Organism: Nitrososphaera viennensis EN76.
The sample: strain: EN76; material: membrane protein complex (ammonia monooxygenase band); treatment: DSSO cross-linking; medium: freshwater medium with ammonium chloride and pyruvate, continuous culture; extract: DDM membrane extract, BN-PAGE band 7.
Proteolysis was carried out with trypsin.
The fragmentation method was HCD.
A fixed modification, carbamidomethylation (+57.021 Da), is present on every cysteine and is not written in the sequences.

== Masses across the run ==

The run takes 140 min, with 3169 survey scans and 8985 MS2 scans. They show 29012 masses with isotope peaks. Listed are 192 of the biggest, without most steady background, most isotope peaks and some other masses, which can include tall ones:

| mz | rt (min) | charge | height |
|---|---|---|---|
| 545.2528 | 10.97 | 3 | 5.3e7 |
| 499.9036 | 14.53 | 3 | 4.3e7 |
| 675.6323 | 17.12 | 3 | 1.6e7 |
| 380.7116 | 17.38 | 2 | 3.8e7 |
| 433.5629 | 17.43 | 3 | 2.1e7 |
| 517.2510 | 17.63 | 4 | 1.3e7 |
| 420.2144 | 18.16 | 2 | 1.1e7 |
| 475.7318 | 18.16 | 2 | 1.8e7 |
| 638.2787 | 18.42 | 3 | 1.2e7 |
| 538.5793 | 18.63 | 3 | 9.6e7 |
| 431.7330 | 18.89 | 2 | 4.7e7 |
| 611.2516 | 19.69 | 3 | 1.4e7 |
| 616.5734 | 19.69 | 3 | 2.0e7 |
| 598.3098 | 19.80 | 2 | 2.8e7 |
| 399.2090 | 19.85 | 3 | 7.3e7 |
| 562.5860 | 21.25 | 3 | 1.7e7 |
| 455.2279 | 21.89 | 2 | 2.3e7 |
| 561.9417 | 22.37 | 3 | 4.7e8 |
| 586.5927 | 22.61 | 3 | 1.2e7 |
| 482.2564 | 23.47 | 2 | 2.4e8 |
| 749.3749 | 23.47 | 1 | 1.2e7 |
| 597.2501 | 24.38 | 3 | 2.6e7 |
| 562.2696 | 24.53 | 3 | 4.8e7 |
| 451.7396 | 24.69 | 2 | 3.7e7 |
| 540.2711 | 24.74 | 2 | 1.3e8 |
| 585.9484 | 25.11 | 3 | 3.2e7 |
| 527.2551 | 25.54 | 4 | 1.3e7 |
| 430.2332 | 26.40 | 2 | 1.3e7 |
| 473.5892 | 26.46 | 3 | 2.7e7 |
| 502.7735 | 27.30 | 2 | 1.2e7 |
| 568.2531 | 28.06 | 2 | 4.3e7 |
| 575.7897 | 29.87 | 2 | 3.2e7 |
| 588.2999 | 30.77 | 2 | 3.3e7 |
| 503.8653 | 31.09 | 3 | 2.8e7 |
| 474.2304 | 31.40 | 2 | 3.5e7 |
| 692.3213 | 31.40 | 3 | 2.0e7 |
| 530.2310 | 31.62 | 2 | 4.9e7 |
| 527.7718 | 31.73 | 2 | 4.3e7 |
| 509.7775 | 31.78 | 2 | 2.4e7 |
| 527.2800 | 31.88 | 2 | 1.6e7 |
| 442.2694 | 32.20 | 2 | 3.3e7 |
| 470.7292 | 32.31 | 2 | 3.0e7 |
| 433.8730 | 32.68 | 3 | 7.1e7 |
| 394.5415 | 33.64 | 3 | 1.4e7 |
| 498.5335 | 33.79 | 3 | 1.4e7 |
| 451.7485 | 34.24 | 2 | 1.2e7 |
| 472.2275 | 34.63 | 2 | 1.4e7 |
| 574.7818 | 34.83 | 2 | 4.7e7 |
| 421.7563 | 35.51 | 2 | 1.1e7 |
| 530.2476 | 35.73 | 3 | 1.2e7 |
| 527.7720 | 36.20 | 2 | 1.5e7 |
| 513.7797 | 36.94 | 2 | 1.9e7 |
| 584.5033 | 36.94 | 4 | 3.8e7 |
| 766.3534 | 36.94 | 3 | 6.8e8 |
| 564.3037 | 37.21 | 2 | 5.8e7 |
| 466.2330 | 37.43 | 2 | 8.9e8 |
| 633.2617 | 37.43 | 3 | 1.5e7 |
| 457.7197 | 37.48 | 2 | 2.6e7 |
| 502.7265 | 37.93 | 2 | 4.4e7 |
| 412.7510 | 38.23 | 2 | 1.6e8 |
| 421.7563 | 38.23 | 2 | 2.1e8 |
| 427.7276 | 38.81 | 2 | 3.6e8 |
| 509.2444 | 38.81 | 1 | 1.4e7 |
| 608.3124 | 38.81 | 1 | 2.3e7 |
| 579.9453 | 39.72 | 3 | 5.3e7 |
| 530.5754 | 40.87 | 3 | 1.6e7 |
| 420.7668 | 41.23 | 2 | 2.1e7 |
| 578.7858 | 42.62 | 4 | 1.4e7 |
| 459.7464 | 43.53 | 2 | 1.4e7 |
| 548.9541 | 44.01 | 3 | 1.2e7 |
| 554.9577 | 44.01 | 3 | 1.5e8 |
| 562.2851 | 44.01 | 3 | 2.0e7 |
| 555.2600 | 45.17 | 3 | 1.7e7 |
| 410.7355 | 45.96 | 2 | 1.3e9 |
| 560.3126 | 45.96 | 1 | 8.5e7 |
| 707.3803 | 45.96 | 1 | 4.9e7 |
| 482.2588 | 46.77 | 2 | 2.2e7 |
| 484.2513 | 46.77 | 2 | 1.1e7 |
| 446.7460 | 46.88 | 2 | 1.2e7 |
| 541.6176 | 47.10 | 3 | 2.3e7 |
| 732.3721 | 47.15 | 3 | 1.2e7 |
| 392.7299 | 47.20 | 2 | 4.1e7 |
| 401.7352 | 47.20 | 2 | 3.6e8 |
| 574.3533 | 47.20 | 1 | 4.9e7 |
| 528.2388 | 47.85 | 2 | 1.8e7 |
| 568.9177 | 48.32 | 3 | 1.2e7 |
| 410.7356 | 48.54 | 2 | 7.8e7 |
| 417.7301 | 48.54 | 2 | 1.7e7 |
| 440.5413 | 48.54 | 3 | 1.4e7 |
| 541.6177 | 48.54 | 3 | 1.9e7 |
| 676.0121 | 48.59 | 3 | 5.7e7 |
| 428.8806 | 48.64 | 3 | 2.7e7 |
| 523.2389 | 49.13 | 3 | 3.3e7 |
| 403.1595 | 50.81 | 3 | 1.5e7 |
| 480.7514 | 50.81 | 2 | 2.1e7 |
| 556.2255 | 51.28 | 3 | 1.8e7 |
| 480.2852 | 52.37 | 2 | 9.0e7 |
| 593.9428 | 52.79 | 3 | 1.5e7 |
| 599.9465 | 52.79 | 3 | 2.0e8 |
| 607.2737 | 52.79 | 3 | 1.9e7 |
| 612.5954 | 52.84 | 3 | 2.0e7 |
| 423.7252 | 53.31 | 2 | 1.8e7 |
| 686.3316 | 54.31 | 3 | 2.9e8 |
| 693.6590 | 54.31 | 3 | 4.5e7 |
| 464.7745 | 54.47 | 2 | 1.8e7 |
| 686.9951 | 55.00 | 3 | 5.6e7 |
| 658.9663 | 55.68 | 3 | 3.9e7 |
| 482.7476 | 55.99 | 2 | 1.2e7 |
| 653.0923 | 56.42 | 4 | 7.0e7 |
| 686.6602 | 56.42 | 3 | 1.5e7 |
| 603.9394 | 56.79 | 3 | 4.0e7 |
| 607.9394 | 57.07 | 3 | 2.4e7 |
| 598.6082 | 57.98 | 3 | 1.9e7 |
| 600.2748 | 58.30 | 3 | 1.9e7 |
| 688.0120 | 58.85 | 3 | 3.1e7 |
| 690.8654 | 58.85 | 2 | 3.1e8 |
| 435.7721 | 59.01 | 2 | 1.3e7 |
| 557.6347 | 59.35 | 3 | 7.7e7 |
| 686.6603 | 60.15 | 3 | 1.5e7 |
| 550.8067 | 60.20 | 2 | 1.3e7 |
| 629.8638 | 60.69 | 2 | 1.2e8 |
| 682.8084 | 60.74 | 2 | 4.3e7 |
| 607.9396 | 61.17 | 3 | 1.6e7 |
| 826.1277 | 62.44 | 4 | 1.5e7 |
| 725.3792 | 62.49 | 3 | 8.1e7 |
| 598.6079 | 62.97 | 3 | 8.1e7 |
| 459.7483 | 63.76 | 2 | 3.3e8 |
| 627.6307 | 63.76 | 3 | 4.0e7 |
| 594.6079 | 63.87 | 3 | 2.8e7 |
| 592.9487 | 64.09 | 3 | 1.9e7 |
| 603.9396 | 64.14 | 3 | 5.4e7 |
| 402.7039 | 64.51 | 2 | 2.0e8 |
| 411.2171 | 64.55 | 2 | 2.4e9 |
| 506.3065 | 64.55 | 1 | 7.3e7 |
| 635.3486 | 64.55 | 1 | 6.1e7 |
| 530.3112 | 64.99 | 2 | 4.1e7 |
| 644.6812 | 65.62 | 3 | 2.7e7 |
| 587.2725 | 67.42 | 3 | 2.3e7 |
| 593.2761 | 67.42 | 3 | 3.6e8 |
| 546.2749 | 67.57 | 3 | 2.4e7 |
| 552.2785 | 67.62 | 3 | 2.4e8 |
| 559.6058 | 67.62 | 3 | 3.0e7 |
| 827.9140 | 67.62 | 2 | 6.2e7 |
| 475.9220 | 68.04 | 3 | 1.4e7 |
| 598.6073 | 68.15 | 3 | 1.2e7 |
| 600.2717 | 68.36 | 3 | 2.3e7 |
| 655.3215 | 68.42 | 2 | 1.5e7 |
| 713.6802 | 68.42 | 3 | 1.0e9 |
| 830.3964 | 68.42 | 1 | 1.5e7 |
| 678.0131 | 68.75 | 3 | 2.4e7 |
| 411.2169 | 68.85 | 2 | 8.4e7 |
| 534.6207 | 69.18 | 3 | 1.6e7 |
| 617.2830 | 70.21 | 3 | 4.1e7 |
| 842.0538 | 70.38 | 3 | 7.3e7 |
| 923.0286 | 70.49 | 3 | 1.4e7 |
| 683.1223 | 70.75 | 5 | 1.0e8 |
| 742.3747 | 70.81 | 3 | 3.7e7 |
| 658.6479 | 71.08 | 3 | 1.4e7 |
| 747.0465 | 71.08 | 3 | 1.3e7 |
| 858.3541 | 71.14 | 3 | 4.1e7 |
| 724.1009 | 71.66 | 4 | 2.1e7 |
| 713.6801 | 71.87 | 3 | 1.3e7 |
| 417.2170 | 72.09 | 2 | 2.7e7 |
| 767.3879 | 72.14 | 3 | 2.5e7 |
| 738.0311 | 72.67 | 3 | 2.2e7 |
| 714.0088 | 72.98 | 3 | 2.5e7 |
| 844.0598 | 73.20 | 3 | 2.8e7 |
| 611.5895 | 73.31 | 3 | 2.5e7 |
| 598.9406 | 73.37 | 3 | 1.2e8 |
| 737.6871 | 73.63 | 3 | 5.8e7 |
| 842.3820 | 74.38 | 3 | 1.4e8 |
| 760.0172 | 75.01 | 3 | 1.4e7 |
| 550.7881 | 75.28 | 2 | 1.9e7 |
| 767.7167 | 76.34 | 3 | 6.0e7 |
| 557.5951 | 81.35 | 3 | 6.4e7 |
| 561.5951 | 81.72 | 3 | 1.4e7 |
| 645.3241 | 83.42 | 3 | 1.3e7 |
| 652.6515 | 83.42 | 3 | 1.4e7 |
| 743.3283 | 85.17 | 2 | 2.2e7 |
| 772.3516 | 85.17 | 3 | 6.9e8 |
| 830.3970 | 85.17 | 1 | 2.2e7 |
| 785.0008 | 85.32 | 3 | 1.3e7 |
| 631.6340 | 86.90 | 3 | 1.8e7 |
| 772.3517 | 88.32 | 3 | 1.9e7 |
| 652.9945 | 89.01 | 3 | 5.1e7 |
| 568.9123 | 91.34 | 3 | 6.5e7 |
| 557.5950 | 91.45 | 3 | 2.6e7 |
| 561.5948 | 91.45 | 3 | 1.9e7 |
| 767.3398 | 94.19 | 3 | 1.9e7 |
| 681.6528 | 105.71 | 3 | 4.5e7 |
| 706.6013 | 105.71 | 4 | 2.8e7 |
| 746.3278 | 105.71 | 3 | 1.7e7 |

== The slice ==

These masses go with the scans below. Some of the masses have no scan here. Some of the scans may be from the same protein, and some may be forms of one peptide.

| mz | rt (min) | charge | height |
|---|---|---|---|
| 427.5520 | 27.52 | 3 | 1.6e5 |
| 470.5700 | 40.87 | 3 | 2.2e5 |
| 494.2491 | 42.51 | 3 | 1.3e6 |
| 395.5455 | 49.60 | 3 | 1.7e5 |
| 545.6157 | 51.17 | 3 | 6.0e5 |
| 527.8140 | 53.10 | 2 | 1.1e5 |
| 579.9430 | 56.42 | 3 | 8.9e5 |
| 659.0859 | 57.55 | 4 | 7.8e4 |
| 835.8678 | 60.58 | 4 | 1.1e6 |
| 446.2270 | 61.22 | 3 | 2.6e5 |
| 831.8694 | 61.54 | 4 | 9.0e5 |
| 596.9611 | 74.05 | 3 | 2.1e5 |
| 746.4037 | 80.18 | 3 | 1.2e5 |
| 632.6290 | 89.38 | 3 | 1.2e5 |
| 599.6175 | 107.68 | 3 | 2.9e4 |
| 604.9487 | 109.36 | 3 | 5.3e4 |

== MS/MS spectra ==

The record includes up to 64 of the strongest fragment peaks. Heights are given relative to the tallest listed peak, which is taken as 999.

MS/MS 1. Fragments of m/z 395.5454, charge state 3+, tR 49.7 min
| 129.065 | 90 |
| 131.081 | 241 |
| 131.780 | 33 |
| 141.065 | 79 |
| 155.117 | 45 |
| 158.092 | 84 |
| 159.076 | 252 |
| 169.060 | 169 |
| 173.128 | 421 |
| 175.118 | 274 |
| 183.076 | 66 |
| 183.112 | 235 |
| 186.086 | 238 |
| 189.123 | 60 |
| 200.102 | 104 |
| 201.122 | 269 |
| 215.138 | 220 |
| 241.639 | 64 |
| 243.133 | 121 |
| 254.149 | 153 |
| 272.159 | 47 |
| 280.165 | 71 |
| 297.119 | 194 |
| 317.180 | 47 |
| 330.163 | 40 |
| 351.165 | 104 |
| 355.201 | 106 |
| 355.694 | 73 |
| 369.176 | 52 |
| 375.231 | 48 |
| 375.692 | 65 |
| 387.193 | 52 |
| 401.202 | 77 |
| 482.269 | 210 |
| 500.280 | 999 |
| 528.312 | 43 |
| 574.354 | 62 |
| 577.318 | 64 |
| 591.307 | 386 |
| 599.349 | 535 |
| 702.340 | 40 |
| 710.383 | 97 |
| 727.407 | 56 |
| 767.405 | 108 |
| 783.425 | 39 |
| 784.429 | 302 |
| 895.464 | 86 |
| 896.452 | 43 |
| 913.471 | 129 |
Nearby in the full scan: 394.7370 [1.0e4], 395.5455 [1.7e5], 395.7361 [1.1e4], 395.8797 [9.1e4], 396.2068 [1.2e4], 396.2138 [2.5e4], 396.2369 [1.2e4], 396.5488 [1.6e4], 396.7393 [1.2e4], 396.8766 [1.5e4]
Rank 1: ASLEGQVET[-18.0106]LR [55%]; else ASLEGQVE[-18.0106]TLR [35%]
Same sequence; the site is what is uncertain.
From: Multifunctional fusion protein (rpoA, A0A060HJ87)
Interpreted peaks for the leading candidate:
  131.081 a2
  141.065 b2-18
  158.092 y1-17
  159.076 b2
  173.128 int SL-28
  175.118 y1
  183.112 int SL-18
  186.086 int GQ
  201.122 int SL
  215.138 int LE-28
  241.639 y4-18^2
  243.133 int LE
  254.149 b3-18
  272.159 b3
  330.163 int SLE
  355.201 y6-18^2
  355.694 y6-17^2
  401.202 b4
  482.269 y4-18
  500.280 y4
  599.349 y5
  710.383 y6-17
  727.407 y6
  767.405 y7-17
  784.429 y7
  895.464 y8-18
  896.452 y8-17
  913.471 y8

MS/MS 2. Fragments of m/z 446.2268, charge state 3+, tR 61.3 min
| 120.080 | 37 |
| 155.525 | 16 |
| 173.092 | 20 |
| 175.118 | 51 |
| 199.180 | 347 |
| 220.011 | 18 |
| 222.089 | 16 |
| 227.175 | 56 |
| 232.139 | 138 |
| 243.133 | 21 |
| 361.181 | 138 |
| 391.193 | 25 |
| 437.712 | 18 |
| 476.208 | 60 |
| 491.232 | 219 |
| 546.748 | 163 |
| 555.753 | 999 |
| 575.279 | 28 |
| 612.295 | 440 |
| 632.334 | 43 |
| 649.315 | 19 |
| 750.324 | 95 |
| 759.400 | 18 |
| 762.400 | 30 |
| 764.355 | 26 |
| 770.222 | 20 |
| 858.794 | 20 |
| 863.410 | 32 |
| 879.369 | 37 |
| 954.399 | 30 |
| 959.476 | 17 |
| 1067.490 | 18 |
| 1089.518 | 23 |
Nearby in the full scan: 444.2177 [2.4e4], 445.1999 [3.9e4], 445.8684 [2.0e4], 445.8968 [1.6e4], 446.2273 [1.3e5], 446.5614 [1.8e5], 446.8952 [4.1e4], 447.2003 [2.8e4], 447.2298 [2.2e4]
Rank 1: LIEAEAIVDEGR plus a sodium ion in place of a proton (+21.982 Da), site not determined [90%]
From: Multifunctional fusion protein (rpoA, A0A060HJ87)
Interpreted peaks:
  175.118 y1
  199.180 a2
  227.175 b2
  232.139 y2
  243.133 int IE
  361.181 y3
  476.208 y4
  491.232 y9^2
  546.748 y10-18^2
  555.753 y10^2
  575.279 y5
  612.295 y11^2
  649.315 b6
  759.400 y7
  762.400 b7

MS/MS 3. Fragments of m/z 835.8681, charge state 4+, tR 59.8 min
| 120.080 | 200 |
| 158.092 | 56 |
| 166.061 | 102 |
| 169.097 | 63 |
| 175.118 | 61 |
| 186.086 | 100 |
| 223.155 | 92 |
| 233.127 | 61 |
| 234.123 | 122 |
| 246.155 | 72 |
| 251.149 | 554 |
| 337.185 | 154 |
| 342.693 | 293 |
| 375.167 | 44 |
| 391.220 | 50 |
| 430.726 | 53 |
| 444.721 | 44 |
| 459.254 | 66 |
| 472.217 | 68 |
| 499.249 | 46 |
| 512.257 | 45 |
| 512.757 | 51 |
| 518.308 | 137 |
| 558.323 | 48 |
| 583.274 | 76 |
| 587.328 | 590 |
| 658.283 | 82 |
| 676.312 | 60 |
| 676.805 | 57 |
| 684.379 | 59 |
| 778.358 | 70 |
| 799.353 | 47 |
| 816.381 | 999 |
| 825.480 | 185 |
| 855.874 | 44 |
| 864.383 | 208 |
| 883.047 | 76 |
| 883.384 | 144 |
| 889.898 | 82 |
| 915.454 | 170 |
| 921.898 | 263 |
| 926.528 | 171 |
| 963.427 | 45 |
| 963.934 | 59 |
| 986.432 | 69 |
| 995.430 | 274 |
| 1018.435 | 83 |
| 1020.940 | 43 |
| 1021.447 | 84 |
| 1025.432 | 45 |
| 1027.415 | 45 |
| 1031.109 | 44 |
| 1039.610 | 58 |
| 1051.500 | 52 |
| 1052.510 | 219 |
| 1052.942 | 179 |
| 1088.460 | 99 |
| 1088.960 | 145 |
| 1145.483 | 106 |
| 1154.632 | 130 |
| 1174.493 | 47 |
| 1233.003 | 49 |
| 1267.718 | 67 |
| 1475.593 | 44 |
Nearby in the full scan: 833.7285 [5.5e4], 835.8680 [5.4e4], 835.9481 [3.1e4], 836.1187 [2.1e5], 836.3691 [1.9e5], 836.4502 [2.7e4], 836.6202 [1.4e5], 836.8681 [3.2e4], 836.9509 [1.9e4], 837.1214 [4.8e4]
Rank 1: LHPAVCP[+15.9949]PYNADFDGDEM[+15.9949]NLHVPQSEEAR [35%]; else LHPAVCPP[+15.9949]YNADFDGDEM[+15.9949]NLHVPQSEEAR [35%]
Same sequence; the site is what is uncertain.
From: Multifunctional fusion protein (rpoA, A0A060HJ87), if the peptide is right
Interpreted peaks for the leading candidate:
  120.080 imm F
  158.092 y1-17
  169.097 int PA
  175.118 y1
  186.086 int NA
  223.155 a2
  246.155 y2
  251.149 b2
  375.167 int PYN
  444.721 b8^2
  518.308 b5
  583.274 b10^2
  676.312 b12^2
  778.358 y13^2
  799.353 y7-17
  816.381 y7
  855.874 y15-17^2
  864.383 y15^2
  889.898 y16-64^2
  915.454 y8
  921.898 y16^2
  963.427 y17-64^2
  963.934 y17-64^2+i
  986.432 y17-18^2
  995.430 y17^2
  1020.940 y18-64^2
  1021.447 y18-64^2+i
  1051.500 b9
  1052.510 y9
  1052.942 y18^2
  1145.483 y20^2

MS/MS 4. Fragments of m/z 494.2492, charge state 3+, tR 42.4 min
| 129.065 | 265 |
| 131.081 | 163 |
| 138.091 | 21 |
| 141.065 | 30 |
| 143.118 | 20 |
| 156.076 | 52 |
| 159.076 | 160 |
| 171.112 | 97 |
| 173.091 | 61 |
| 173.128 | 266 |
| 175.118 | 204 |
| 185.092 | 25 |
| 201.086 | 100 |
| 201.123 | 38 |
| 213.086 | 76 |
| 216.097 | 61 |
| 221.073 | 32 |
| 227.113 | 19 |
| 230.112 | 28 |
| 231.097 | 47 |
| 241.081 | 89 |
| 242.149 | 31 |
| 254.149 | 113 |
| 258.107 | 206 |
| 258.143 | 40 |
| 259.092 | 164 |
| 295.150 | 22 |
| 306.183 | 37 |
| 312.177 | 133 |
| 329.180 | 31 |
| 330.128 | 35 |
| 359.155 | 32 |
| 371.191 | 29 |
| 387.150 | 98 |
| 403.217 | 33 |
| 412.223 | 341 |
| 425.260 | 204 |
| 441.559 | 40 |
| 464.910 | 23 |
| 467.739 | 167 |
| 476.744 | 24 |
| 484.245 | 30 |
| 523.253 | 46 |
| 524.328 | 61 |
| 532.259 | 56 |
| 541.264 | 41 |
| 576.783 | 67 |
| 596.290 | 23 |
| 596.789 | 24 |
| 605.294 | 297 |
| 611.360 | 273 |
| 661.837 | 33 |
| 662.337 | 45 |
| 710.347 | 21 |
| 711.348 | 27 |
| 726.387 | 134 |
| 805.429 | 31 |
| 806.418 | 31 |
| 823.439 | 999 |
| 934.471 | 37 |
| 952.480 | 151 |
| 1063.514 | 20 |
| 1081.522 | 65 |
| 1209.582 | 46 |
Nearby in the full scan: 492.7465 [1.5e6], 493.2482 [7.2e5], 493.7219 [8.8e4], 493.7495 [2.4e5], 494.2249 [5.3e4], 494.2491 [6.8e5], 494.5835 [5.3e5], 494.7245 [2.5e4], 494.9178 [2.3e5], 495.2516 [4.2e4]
Rank 1: ASIGAEEPDSVLHR [99%]
From: Multifunctional fusion protein (rpoA, A0A060HJ87)
Interpreted peaks:
  129.065 int GA
  131.081 a2
  141.065 b2-18
  143.118 int IG-28
  159.076 b2
  171.112 int IG
  173.091 int AE-28
  173.128 int SI-28
  175.118 y1
  185.092 int PD-28
  201.086 int AE
  201.123 int SI
  213.086 int PD
  231.097 int EE-28
  241.081 int EE-18
  242.149 int IGA
  254.149 b3-18
  258.107 int GAE
  258.143 int SIG
  259.092 int EE
  295.150 y2-17
  306.183 y5^2
  312.177 y2
  329.180 b4
  330.128 int AEE
  371.191 int IGAE
  387.150 int GAEE
  403.217 y7-18^2
  412.223 y7^2
  425.260 y3
  441.559 y12^3
  467.739 y8-18^2
  476.744 y8^2
  524.328 y4
  532.259 y9-18^2
  541.264 y9^2
  576.783 y10^2
  596.290 y11-18^2
  596.789 y11-18^2+i
  605.294 y11^2
  611.360 y5
  661.837 y12^2
  662.337 y12^2+i
  726.387 y6
  805.429 y7-18
  806.418 y7-17
  823.439 y7
  934.471 y8-18
  952.480 y8
  1063.514 y9-18
  1081.522 y9
  1209.582 y11

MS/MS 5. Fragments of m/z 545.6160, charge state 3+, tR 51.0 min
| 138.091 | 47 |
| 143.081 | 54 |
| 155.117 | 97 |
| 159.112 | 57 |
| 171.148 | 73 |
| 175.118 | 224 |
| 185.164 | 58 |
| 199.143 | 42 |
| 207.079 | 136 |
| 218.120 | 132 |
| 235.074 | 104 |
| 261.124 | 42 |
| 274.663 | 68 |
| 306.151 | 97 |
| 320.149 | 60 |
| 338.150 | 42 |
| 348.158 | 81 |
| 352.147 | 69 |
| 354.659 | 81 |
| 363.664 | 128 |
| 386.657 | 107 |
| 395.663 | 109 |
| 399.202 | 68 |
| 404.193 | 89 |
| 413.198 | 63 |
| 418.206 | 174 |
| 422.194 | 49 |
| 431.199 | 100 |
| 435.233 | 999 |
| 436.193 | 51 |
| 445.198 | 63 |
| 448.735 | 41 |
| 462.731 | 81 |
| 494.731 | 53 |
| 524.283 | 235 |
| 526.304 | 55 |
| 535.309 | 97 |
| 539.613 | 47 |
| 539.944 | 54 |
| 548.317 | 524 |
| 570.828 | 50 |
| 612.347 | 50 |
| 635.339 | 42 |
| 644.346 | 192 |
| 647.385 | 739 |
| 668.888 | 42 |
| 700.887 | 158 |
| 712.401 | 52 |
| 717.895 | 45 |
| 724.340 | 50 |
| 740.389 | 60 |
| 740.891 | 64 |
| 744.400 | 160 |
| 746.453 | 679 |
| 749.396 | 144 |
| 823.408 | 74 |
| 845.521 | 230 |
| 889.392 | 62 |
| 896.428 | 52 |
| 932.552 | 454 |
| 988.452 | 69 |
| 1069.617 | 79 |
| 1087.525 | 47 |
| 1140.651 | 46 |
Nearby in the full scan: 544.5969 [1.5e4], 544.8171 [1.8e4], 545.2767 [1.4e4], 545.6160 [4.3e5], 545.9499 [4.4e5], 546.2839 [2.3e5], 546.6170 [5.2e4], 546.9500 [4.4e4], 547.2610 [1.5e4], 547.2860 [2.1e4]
Rank 1: M[+15.9949]SIM[+15.9949]AHSVVVLPYR [99%]
From: Multifunctional fusion protein (rpoA, A0A060HJ87)
Interpreted peaks:
  171.148 int VV-28
  175.118 y1
  199.143 int VV
  207.079 a2
  218.120 y3^2
  235.074 b2
  261.124 int IM[+15.9949]
  274.663 y4^2
  348.158 b3
  352.147 b6^2
  386.657 b7-18^2
  395.663 b7^2
  418.206 y3-17
  435.233 y3
  436.193 b8-18^2
  445.198 b8^2
  494.731 b9^2
  524.283 p-64^3
  526.304 y9-18^2
  535.309 y9^2
  539.613 p-18^3
  539.944 p-17^3
  548.317 y4
  570.828 y10^2
  612.347 y11-64^2
  635.339 y11-18^2
  644.346 y11^2
  647.385 y5
  668.888 y12-64^2
  700.887 y12^2
  712.401 y13-64^2
  744.400 y13^2
  746.453 y6
  845.521 y7
  889.392 b8
  932.552 y8
  988.452 b9
  1069.617 y9
  1087.525 b10
  1140.651 y10

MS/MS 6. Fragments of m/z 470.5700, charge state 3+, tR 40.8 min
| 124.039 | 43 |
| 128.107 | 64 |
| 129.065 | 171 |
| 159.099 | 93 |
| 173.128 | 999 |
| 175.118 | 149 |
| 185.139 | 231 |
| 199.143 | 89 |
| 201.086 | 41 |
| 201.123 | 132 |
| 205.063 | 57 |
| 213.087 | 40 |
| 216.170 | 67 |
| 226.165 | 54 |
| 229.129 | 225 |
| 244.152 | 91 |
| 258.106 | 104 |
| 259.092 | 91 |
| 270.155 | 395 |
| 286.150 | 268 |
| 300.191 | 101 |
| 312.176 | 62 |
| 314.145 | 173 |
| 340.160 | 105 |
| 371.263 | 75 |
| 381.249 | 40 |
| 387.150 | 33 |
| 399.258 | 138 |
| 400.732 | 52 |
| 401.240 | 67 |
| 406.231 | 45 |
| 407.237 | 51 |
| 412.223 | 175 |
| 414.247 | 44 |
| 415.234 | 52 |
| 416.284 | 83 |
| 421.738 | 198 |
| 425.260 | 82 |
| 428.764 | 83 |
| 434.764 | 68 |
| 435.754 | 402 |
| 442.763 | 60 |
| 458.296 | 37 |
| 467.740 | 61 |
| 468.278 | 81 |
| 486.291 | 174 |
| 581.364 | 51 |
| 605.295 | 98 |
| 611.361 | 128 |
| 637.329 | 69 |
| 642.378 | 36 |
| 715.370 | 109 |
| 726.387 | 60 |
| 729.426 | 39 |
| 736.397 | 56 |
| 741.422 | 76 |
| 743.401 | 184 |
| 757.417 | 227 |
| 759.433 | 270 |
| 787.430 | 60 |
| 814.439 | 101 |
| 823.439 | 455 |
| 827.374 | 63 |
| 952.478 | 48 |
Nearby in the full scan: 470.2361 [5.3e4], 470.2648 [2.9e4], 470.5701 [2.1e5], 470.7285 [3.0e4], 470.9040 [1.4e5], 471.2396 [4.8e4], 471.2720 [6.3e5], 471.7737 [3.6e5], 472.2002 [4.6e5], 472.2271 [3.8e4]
Compared with scan 4, this peptide measures about 71.04 Da lighter. The peaks in common include that scan's y2, y3, y5, y6, y7, y7^2, y8 and y11^2.
Rank 1: SIGAEEPDSVLHR [99%]
From: Multifunctional fusion protein (rpoA, A0A060HJ87)
Interpreted peaks:
  173.128 a2
  175.118 y1
  201.123 b2
  258.106 int GAE
  300.191 int SVL
  312.176 y2
  387.150 int GAEE
  412.223 y7^2
  425.260 y3
  467.740 y8-18^2
  605.295 y11^2
  611.361 y5
  726.387 y6
  823.439 y7
  952.478 y8

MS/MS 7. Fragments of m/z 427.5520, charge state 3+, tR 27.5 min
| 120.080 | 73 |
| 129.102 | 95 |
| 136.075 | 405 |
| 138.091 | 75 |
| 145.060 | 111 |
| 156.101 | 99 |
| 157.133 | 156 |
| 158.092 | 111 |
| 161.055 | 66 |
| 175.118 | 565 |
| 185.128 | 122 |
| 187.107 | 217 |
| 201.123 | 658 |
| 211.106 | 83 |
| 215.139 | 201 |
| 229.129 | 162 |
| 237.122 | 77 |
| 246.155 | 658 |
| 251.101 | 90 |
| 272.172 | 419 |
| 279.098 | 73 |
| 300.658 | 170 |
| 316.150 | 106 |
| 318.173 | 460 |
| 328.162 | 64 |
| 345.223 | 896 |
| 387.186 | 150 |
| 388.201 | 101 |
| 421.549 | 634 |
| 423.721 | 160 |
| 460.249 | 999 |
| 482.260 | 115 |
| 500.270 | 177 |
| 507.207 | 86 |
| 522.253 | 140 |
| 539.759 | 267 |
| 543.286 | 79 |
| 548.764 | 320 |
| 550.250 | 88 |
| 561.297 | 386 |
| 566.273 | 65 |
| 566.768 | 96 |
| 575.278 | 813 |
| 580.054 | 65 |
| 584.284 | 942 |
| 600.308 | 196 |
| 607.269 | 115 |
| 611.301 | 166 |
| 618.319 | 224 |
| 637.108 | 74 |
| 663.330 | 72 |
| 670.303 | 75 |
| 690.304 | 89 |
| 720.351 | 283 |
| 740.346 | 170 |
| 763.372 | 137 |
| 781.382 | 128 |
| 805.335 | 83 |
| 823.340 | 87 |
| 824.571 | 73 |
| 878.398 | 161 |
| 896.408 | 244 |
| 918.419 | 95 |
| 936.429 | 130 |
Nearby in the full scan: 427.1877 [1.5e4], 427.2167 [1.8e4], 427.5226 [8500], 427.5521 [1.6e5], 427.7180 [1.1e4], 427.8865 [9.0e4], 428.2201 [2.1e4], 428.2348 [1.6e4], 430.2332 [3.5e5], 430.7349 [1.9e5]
Rank 1: IAK[+72.0211]DYGTDVAR [75%]
From: Multifunctional fusion protein (rpoA, A0A060HJ87), if the peptide is right
Interpreted peaks:
  136.075 imm Y
  157.133 a2
  158.092 y1-17
  175.118 y1
  185.128 b2
  229.129 y2-17
  246.155 y2
  251.101 int DY-28
  279.098 int DY
  300.658 y6-18^2
  316.150 int K[+72.0211]D
  345.223 y3
  387.186 int AK[+72.0211]D
  421.549 p-18^3
  460.249 y4
  482.260 b4-18
  500.270 b4
  539.759 y9-18^2
  543.286 y5-18
  548.764 y9^2
  550.250 int AK[+72.0211]DY
  561.297 y5
  575.278 y10-18^2
  584.284 y10^2
  600.308 y6-18
  618.319 y6
  663.330 b5
  720.351 b6
  763.372 y7-18
  781.382 y7
  878.398 y8-18
  896.408 y8
  918.419 b8-18
  936.429 b8

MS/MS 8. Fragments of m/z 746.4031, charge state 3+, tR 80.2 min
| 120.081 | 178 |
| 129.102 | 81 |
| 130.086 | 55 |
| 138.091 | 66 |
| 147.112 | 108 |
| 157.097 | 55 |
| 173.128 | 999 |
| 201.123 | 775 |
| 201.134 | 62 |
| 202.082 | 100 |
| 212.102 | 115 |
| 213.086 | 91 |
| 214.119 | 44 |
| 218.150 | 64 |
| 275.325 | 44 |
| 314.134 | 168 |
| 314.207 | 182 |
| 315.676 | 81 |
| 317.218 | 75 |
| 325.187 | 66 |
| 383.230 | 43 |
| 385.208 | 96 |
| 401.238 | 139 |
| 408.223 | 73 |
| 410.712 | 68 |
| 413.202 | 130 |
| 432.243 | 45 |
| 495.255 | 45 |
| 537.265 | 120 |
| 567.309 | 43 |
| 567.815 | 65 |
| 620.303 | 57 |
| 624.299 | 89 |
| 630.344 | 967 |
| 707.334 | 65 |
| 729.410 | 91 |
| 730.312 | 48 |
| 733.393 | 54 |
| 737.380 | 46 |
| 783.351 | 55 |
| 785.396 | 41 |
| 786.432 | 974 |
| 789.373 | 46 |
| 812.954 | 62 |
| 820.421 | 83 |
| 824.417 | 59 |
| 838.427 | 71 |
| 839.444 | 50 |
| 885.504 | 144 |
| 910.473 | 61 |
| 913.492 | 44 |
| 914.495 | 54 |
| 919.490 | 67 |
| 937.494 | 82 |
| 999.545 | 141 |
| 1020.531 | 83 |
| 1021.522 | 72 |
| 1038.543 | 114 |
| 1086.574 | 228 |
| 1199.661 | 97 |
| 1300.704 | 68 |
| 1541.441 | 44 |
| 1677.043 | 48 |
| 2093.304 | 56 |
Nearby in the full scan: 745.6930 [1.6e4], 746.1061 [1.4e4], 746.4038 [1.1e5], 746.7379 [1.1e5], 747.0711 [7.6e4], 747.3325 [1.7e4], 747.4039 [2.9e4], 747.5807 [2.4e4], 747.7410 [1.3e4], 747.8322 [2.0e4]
Rank 1: TVISPDPNLTISNVGVPTDVAK [99%]
From: Multifunctional fusion protein (rpoA, A0A060HJ87)
Interpreted peaks:
  129.102 y1-18
  130.086 y1-17
  147.112 y1
  157.097 int VG
  173.128 a2
  201.123 b2
  202.082 int SN
  212.102 int PN
  213.086 int PD
  214.119 int NV
  218.150 y2
  314.134 int PTD
  314.207 b3
  315.676 y6^2
  317.218 y3
  325.187 int PNL
  383.230 b4-18
  385.208 y8-17^2
  401.238 b4
  413.202 int ISPD
  432.243 y4
  537.265 int PDPNL
  630.344 y6
  729.410 y7
  786.432 y8
  812.954 y16^2
  824.417 b8
  885.504 y9
  910.473 y18-17^2
  919.490 b9-18
  937.494 b9
  999.545 y10
  1020.531 b10-18
  1021.522 b10-17
  1038.543 b10
  1086.574 y11
  1199.661 y12
  1300.704 y13

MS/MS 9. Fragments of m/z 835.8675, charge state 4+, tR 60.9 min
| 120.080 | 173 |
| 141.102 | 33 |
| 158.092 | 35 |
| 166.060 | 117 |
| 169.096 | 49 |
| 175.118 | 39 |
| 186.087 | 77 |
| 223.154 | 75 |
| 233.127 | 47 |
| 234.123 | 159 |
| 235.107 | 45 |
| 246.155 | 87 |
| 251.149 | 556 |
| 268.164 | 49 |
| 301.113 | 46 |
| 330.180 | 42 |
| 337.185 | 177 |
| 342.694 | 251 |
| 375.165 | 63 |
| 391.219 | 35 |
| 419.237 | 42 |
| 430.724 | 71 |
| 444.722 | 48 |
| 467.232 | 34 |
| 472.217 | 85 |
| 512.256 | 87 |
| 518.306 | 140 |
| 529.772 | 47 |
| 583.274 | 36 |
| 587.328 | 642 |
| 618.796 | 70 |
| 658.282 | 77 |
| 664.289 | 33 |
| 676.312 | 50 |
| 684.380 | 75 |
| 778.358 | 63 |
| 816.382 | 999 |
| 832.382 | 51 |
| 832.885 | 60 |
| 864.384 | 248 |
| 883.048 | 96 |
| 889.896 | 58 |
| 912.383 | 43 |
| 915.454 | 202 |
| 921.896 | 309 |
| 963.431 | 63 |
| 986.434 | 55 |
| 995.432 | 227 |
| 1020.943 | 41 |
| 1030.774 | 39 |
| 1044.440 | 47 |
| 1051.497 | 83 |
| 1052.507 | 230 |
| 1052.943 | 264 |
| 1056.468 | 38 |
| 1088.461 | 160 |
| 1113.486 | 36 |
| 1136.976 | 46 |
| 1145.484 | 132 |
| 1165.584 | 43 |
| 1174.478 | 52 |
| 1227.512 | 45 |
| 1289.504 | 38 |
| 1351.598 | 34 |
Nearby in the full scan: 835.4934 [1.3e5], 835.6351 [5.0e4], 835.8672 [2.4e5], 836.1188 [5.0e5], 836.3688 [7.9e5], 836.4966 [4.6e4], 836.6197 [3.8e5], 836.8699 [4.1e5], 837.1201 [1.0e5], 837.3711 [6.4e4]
Rank 1: LHPAVCP[+15.9949]PYNADFDGDEM[+15.9949]NLHVPQSEEAR [35%]; else LHPAVCPP[+15.9949]YNADFDGDEM[+15.9949]NLHVPQSEEAR [35%]
Same sequence; the site is what is uncertain.
From: Multifunctional fusion protein (rpoA, A0A060HJ87), if the peptide is right
Interpreted peaks for the leading candidate:
  120.080 imm F
  141.102 int PA-28
  158.092 y1-17
  169.096 int PA
  175.118 y1
  186.087 int NA
  223.154 a2
  246.155 y2
  251.149 b2
  268.164 int PAV
  301.113 int NAD
  375.165 int PYN
  419.237 b4
  444.722 b8^2
  518.306 b5
  583.274 b10^2
  618.796 b11^2
  676.312 b12^2
  778.358 y13^2
  816.382 y7
  832.382 y15-64^2
  832.885 y15-64^2+i
  864.384 y15^2
  889.896 y16-64^2
  915.454 y8
  921.896 y16^2
  963.431 y17-64^2
  995.432 y17^2
  1020.943 y18-64^2
  1030.774 y27^3
  1044.440 y18-17^2
  1051.497 b9
  1052.507 y9
  1052.943 y18^2
  1113.486 y20-64^2
  1136.976 y20-17^2
  1145.484 y20^2
  1165.584 y10
  1351.598 b12

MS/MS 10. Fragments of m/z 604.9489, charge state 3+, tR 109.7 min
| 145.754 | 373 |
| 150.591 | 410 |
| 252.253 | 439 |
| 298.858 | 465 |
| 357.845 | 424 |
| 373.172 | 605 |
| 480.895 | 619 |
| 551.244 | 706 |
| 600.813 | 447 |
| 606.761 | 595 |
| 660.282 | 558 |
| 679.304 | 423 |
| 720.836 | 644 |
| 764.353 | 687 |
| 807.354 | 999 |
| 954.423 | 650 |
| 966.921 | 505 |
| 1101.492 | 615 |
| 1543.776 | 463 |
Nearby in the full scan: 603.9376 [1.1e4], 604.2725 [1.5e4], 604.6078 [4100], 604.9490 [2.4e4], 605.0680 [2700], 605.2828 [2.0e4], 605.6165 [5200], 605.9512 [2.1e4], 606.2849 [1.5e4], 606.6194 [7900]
Rank 1: DGLSPLEFFFH[+15.9949]AM[+15.9949]GGR [35%]
From: Multifunctional fusion protein (rpoA, A0A060HJ87), if the peptide is right
Interpreted peaks:
  373.172 b4
  551.244 y9^2
  606.761 y10-18^2
  660.282 y6
  720.836 y12^2
  764.353 y13^2
  807.354 y7
  954.423 y8
  1101.492 y9

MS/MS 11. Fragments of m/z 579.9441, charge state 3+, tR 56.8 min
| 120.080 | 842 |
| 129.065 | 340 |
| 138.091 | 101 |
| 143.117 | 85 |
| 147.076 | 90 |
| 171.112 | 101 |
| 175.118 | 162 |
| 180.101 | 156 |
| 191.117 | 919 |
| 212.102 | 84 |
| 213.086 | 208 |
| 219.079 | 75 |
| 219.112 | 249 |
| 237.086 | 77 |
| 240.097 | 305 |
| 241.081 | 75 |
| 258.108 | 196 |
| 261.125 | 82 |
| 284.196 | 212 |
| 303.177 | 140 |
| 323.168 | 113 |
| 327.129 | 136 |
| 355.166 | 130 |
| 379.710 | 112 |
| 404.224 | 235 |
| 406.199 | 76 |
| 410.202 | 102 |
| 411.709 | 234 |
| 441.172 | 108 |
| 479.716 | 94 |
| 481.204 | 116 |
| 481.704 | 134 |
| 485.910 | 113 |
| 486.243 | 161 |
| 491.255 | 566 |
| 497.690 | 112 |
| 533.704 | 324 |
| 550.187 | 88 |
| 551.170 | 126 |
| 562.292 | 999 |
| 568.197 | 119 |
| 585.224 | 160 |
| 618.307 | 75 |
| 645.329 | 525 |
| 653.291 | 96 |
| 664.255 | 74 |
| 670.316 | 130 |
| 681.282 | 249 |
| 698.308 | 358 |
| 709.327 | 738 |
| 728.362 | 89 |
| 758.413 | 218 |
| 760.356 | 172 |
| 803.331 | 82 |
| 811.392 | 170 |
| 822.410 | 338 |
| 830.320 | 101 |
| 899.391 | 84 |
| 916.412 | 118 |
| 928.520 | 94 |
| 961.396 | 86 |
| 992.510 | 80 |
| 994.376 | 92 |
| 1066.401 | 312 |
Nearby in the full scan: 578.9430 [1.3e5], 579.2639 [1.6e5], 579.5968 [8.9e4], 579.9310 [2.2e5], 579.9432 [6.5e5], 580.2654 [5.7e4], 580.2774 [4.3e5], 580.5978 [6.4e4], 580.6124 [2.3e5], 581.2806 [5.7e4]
Rank 1: AFPDNNSGIIM[+15.9949]ASTGAR [99%]
From: Multifunctional fusion protein (rpoA, A0A060HJ87)
Interpreted peaks:
  120.080 imm F
  129.065 int GA
  143.117 int GI-28
  171.112 int GI
  175.118 y1
  191.117 a2
  213.086 int PD
  219.079 int M[+15.9949]A
  219.112 b2
  261.125 int IM[+15.9949]
  284.196 int GII
  303.177 y3
  323.168 y7-64^2
  327.129 int PDN
  355.166 y7^2
  379.710 y8-64^2
  404.224 y4
  411.709 y8^2
  441.172 int PDNN
  491.255 y5
  562.292 y6
  585.224 int PDNNSG
  645.329 y7-64
  709.327 y7
  728.362 y15-64^2
  758.413 y8-64
  760.356 y15^2
  803.331 b8
  822.410 y8
  899.391 b9-17
  916.412 b9
  928.520 y10-64
  992.510 y10

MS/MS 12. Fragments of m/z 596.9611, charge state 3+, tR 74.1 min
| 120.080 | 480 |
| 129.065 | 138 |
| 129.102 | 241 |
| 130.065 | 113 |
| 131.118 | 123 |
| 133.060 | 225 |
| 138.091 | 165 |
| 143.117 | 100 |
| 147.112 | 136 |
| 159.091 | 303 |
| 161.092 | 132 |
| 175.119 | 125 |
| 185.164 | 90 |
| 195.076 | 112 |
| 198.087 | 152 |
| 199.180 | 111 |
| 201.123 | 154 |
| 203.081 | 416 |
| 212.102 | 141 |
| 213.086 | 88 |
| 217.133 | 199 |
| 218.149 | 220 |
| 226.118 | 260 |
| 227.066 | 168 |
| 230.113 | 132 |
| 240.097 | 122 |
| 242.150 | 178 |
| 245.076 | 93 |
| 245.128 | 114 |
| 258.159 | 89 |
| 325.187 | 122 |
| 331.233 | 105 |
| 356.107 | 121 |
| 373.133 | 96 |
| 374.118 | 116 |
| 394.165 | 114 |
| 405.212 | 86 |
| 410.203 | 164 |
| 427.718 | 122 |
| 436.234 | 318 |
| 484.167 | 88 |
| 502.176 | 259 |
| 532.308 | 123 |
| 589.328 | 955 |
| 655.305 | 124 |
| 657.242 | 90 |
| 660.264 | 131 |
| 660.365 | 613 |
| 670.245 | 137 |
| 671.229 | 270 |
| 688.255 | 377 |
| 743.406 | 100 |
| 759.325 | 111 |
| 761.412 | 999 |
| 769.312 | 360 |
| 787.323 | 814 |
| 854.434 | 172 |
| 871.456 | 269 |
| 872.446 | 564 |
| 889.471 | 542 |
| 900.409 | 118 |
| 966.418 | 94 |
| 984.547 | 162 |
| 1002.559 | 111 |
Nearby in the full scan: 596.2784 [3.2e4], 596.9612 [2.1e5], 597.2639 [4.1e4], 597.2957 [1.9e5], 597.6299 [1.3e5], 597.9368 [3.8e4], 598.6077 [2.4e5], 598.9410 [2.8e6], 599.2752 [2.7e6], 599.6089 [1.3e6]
Rank 1: QDEEWVIQTAGSNLAK [99%]
From: Multifunctional fusion protein (rpoA, A0A060HJ87)
Interpreted peaks:
  129.065 int AG
  129.102 y1-18
  147.112 y1
  159.091 imm W
  201.123 y2-17
  212.102 int QT-18
  218.149 y2
  227.066 b2-17
  230.113 int QT
  242.150 int IQ
  245.076 int DE
  331.233 y3
  356.107 b3-17
  373.133 b3
  374.118 int DEE
  436.234 y9-18^2
  484.167 b4-18
  502.176 b4
  532.308 y5
  589.328 y6
  660.264 a5
  660.365 y7
  670.245 b5-18
  671.229 b5-17
  688.255 b5
  743.406 y8-18
  759.325 a6
  761.412 y8
  769.312 b6-18
  787.323 b6
  871.456 y9-18
  872.446 y9-17
  889.471 y9
  900.409 b7
  984.547 y10-18
  1002.559 y10

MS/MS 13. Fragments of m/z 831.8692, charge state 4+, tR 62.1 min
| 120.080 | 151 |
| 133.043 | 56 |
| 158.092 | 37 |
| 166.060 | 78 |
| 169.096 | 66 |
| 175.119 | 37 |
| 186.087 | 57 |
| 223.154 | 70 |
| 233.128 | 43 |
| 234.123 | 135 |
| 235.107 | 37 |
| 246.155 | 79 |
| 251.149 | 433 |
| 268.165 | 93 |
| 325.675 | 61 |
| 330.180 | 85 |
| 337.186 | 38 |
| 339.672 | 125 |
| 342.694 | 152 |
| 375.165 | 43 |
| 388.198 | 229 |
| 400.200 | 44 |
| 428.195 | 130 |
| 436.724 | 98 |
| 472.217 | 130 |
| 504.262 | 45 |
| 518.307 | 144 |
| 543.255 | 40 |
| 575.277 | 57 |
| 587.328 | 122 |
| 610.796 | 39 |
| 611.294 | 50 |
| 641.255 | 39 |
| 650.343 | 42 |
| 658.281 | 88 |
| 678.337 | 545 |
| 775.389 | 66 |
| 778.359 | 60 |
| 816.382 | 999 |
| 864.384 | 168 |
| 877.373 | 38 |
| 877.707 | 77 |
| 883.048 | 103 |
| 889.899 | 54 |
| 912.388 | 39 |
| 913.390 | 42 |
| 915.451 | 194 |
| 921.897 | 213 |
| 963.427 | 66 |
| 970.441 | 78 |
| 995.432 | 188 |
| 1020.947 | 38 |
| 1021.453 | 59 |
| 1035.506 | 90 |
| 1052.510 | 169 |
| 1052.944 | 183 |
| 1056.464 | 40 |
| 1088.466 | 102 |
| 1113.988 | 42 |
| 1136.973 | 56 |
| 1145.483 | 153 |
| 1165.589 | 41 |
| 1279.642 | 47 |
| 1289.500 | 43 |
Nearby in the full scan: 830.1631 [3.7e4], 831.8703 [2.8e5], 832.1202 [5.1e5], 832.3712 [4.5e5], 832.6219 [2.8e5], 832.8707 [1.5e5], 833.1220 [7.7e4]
Rank 1: LHPAVCPPYNADFDGDEM[+15.9949]NLHVPQSEEAR [99%]
From: Multifunctional fusion protein (rpoA, A0A060HJ87)
Interpreted peaks:
  120.080 imm F
  133.043 imm C(cam)
  158.092 y1-17
  169.096 int PA
  175.119 y1
  186.087 int NA
  223.154 a2
  246.155 y2
  251.149 b2
  268.165 int PAV
  339.672 b6^2
  375.165 int PYN
  388.198 b7^2
  428.195 int PAVC
  436.724 b8^2
  472.217 int PPYN
  518.307 b5
  543.255 int PPYNA
  575.277 b10^2
  610.796 b11^2
  611.294 b11^2+i
  650.343 a6
  658.281 int PPYNAD
  678.337 b6
  775.389 b7
  778.359 y13^2
  816.382 y7
  864.384 y15^2
  883.048 y23^3
  889.899 y16-64^2
  913.390 y16-17^2
  915.451 y8
  921.897 y16^2
  963.427 y17-64^2
  995.432 y17^2
  1020.947 y18-64^2
  1021.453 y18-64^2+i
  1035.506 b9
  1052.510 y9
  1052.944 y18^2
  1056.464 y19-64^2
  1088.466 y19^2
  1136.973 b20^2
  1145.483 y20^2
  1165.589 y10
  1279.642 y11

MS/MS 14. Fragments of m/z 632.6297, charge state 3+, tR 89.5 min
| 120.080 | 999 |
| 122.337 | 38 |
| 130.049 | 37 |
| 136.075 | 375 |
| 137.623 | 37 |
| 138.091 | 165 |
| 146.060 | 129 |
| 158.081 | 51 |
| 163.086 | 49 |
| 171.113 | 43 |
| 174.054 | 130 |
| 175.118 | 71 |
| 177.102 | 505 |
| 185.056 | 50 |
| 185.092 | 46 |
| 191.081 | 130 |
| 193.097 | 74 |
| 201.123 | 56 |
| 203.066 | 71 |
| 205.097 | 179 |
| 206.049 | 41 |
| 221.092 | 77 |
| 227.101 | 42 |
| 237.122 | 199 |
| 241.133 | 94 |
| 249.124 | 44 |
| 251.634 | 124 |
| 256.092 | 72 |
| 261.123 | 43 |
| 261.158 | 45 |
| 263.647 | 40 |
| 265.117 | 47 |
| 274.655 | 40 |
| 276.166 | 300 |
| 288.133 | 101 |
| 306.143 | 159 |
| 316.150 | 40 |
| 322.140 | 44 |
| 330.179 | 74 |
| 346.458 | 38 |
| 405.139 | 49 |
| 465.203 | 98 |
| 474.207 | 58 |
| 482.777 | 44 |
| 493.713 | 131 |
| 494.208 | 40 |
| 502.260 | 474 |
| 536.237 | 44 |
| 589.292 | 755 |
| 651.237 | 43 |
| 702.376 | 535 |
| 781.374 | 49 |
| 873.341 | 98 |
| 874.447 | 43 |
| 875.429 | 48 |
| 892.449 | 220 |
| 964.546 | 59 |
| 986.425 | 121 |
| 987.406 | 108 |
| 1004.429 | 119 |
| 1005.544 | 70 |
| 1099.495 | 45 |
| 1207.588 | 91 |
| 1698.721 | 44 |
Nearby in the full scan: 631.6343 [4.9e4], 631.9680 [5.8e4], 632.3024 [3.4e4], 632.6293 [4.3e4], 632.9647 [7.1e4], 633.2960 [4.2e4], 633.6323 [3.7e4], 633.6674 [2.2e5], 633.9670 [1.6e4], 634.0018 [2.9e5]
Rank 1: GFTYGYSDLW[+3.9949]LSPETR [90%]
From: Multifunctional fusion protein (rpoA, A0A060HJ87)
Interpreted peaks:
  120.080 imm F
  136.075 imm Y
  175.118 y1
  177.102 a2
  185.056 int SD-18
  185.092 int SP
  193.097 int YG-28
  201.123 int LS
  203.066 int SD
  205.097 b2
  221.092 int YG
  227.101 int PE
  237.122 int TY-28
  249.124 int FT
  251.634 y4^2
  265.117 int TY
  276.166 y2
  288.133 b3-18
  306.143 b3
  316.150 int SDL
  322.140 int TYG
  502.260 y4
  589.292 y5
  702.376 y6
  873.341 b8-18
  875.429 y7-17
  892.449 y7
  986.425 b9-18
  1004.429 b9
  1207.588 y10

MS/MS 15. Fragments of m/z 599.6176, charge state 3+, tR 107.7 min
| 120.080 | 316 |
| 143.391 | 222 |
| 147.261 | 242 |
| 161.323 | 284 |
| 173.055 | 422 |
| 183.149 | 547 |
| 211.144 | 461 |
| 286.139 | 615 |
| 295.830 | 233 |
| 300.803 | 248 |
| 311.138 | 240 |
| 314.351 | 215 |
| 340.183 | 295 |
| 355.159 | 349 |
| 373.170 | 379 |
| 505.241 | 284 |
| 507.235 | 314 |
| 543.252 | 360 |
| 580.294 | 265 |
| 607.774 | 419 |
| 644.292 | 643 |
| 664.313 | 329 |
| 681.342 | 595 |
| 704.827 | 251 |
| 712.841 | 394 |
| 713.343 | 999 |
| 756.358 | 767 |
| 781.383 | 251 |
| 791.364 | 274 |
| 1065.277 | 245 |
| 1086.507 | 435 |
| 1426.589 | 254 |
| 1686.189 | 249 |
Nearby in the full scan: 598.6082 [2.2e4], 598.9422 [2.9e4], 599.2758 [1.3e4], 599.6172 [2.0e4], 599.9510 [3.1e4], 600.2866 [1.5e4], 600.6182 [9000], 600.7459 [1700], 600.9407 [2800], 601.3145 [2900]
Rank 1: DGLSPLEFFFHAM[+15.9949]GGR [99%]
From: Multifunctional fusion protein (rpoA, A0A060HJ87)
Interpreted peaks:
  120.080 imm F
  173.055 b2
  183.149 int PL-28
  211.144 int PL
  286.139 b3
  340.183 int PLE
  355.159 b4-18
  373.170 b4
  507.235 y5
  543.252 y9^2
  580.294 y6-64
  607.774 y10^2
  644.292 y6
  664.313 y11^2
  712.841 y12^2
  756.358 y13^2
  791.364 y7

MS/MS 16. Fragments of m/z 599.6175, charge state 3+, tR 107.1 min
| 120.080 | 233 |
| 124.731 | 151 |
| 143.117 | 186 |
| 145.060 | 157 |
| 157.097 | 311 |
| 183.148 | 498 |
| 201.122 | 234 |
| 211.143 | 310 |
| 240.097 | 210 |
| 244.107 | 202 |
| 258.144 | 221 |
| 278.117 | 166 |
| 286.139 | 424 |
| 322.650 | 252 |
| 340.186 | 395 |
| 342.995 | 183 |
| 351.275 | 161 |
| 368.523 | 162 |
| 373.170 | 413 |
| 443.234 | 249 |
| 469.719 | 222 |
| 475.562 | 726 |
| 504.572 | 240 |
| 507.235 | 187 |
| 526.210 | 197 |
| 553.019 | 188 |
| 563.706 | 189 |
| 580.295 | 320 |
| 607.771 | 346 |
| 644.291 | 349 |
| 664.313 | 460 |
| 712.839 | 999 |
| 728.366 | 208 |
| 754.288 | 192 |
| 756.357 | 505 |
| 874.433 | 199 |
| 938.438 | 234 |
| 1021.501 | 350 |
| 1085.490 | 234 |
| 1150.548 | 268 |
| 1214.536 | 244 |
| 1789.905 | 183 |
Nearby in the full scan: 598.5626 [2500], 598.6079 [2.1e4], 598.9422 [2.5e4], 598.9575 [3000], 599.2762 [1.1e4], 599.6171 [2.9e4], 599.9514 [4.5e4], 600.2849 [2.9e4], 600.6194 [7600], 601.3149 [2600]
Same precursor as scan 15. The peaks in common include scan 15's b3, b4, y5, y6, y10^2, y11^2, y12^2 and y13^2.
Rank 1: DGLSPLEFFFHAM[+15.9949]GGR [99%]
From: Multifunctional fusion protein (rpoA, A0A060HJ87)
Interpreted peaks:
  120.080 imm F
  145.060 a2
  183.148 int PL-28
  201.122 int LS
  211.143 int PL
  258.144 a3
  286.139 b3
  322.650 y6^2
  340.186 int PLE
  373.170 b4
  443.234 y5-64
  469.719 y8^2
  504.572 y13^3
  507.235 y5
  580.295 y6-64
  607.771 y10^2
  644.291 y6
  664.313 y11^2
  712.839 y12^2
  756.357 y13^2
  874.433 y8-64
  938.438 y8
  1021.501 y9-64
  1085.490 y9
  1214.536 y10

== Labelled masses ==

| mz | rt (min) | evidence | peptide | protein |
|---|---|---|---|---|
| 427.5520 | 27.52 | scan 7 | IAK[+72.0211]DYGTDVAR (uncertain) | rpoA, if the peptide is right |
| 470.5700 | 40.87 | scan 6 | SIGAEEPDSVLHR | rpoA |
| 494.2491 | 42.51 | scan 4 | ASIGAEEPDSVLHR | rpoA |
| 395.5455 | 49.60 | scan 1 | ASLEGQVET[-18.0106]LR (site uncertain) | rpoA |
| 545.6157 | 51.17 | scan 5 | M[+15.9949]SIM[+15.9949]AHSVVVLPYR | rpoA |
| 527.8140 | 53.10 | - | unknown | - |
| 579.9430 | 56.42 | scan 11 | AFPDNNSGIIM[+15.9949]ASTGAR | rpoA |
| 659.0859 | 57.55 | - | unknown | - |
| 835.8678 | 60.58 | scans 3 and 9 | LHPAVCP[+15.9949]PYNADFDGDEM[+15.9949]NLHVPQSEEAR (only a guess) | rpoA, if the peptide is right |
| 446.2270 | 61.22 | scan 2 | LIEAEAIVDEGR with a sodium ion in place of a proton (+21.982 Da); the site is not settled | rpoA |
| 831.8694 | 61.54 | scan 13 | LHPAVCPPYNADFDGDEM[+15.9949]NLHVPQSEEAR | rpoA |
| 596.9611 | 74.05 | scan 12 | QDEEWVIQTAGSNLAK | rpoA |
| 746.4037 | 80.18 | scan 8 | TVISPDPNLTISNVGVPTDVAK | rpoA |
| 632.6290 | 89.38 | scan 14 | GFTYGYSDLW[+3.9949]LSPETR | rpoA |
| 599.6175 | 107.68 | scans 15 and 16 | DGLSPLEFFFHAM[+15.9949]GGR | rpoA |
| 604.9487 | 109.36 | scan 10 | DGLSPLEFFFH[+15.9949]AM[+15.9949]GGR (only a guess) | rpoA, if the peptide is right |

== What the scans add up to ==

- Scans 1, 2, 4, 5, 6, 8, 11, 12, 13, 14, 15 and 16: 11 peptides of Multifunctional fusion protein (rpoA, A0A060HJ87). These scans cover residues 380-401, 484-497, 501-529, 651-664, 693-708, 768-784, 838-853, 921-932, 1168-1183 and 1280-1290 of its 1322 residues. Scans 3, 7, 9 and 10 may belong here too.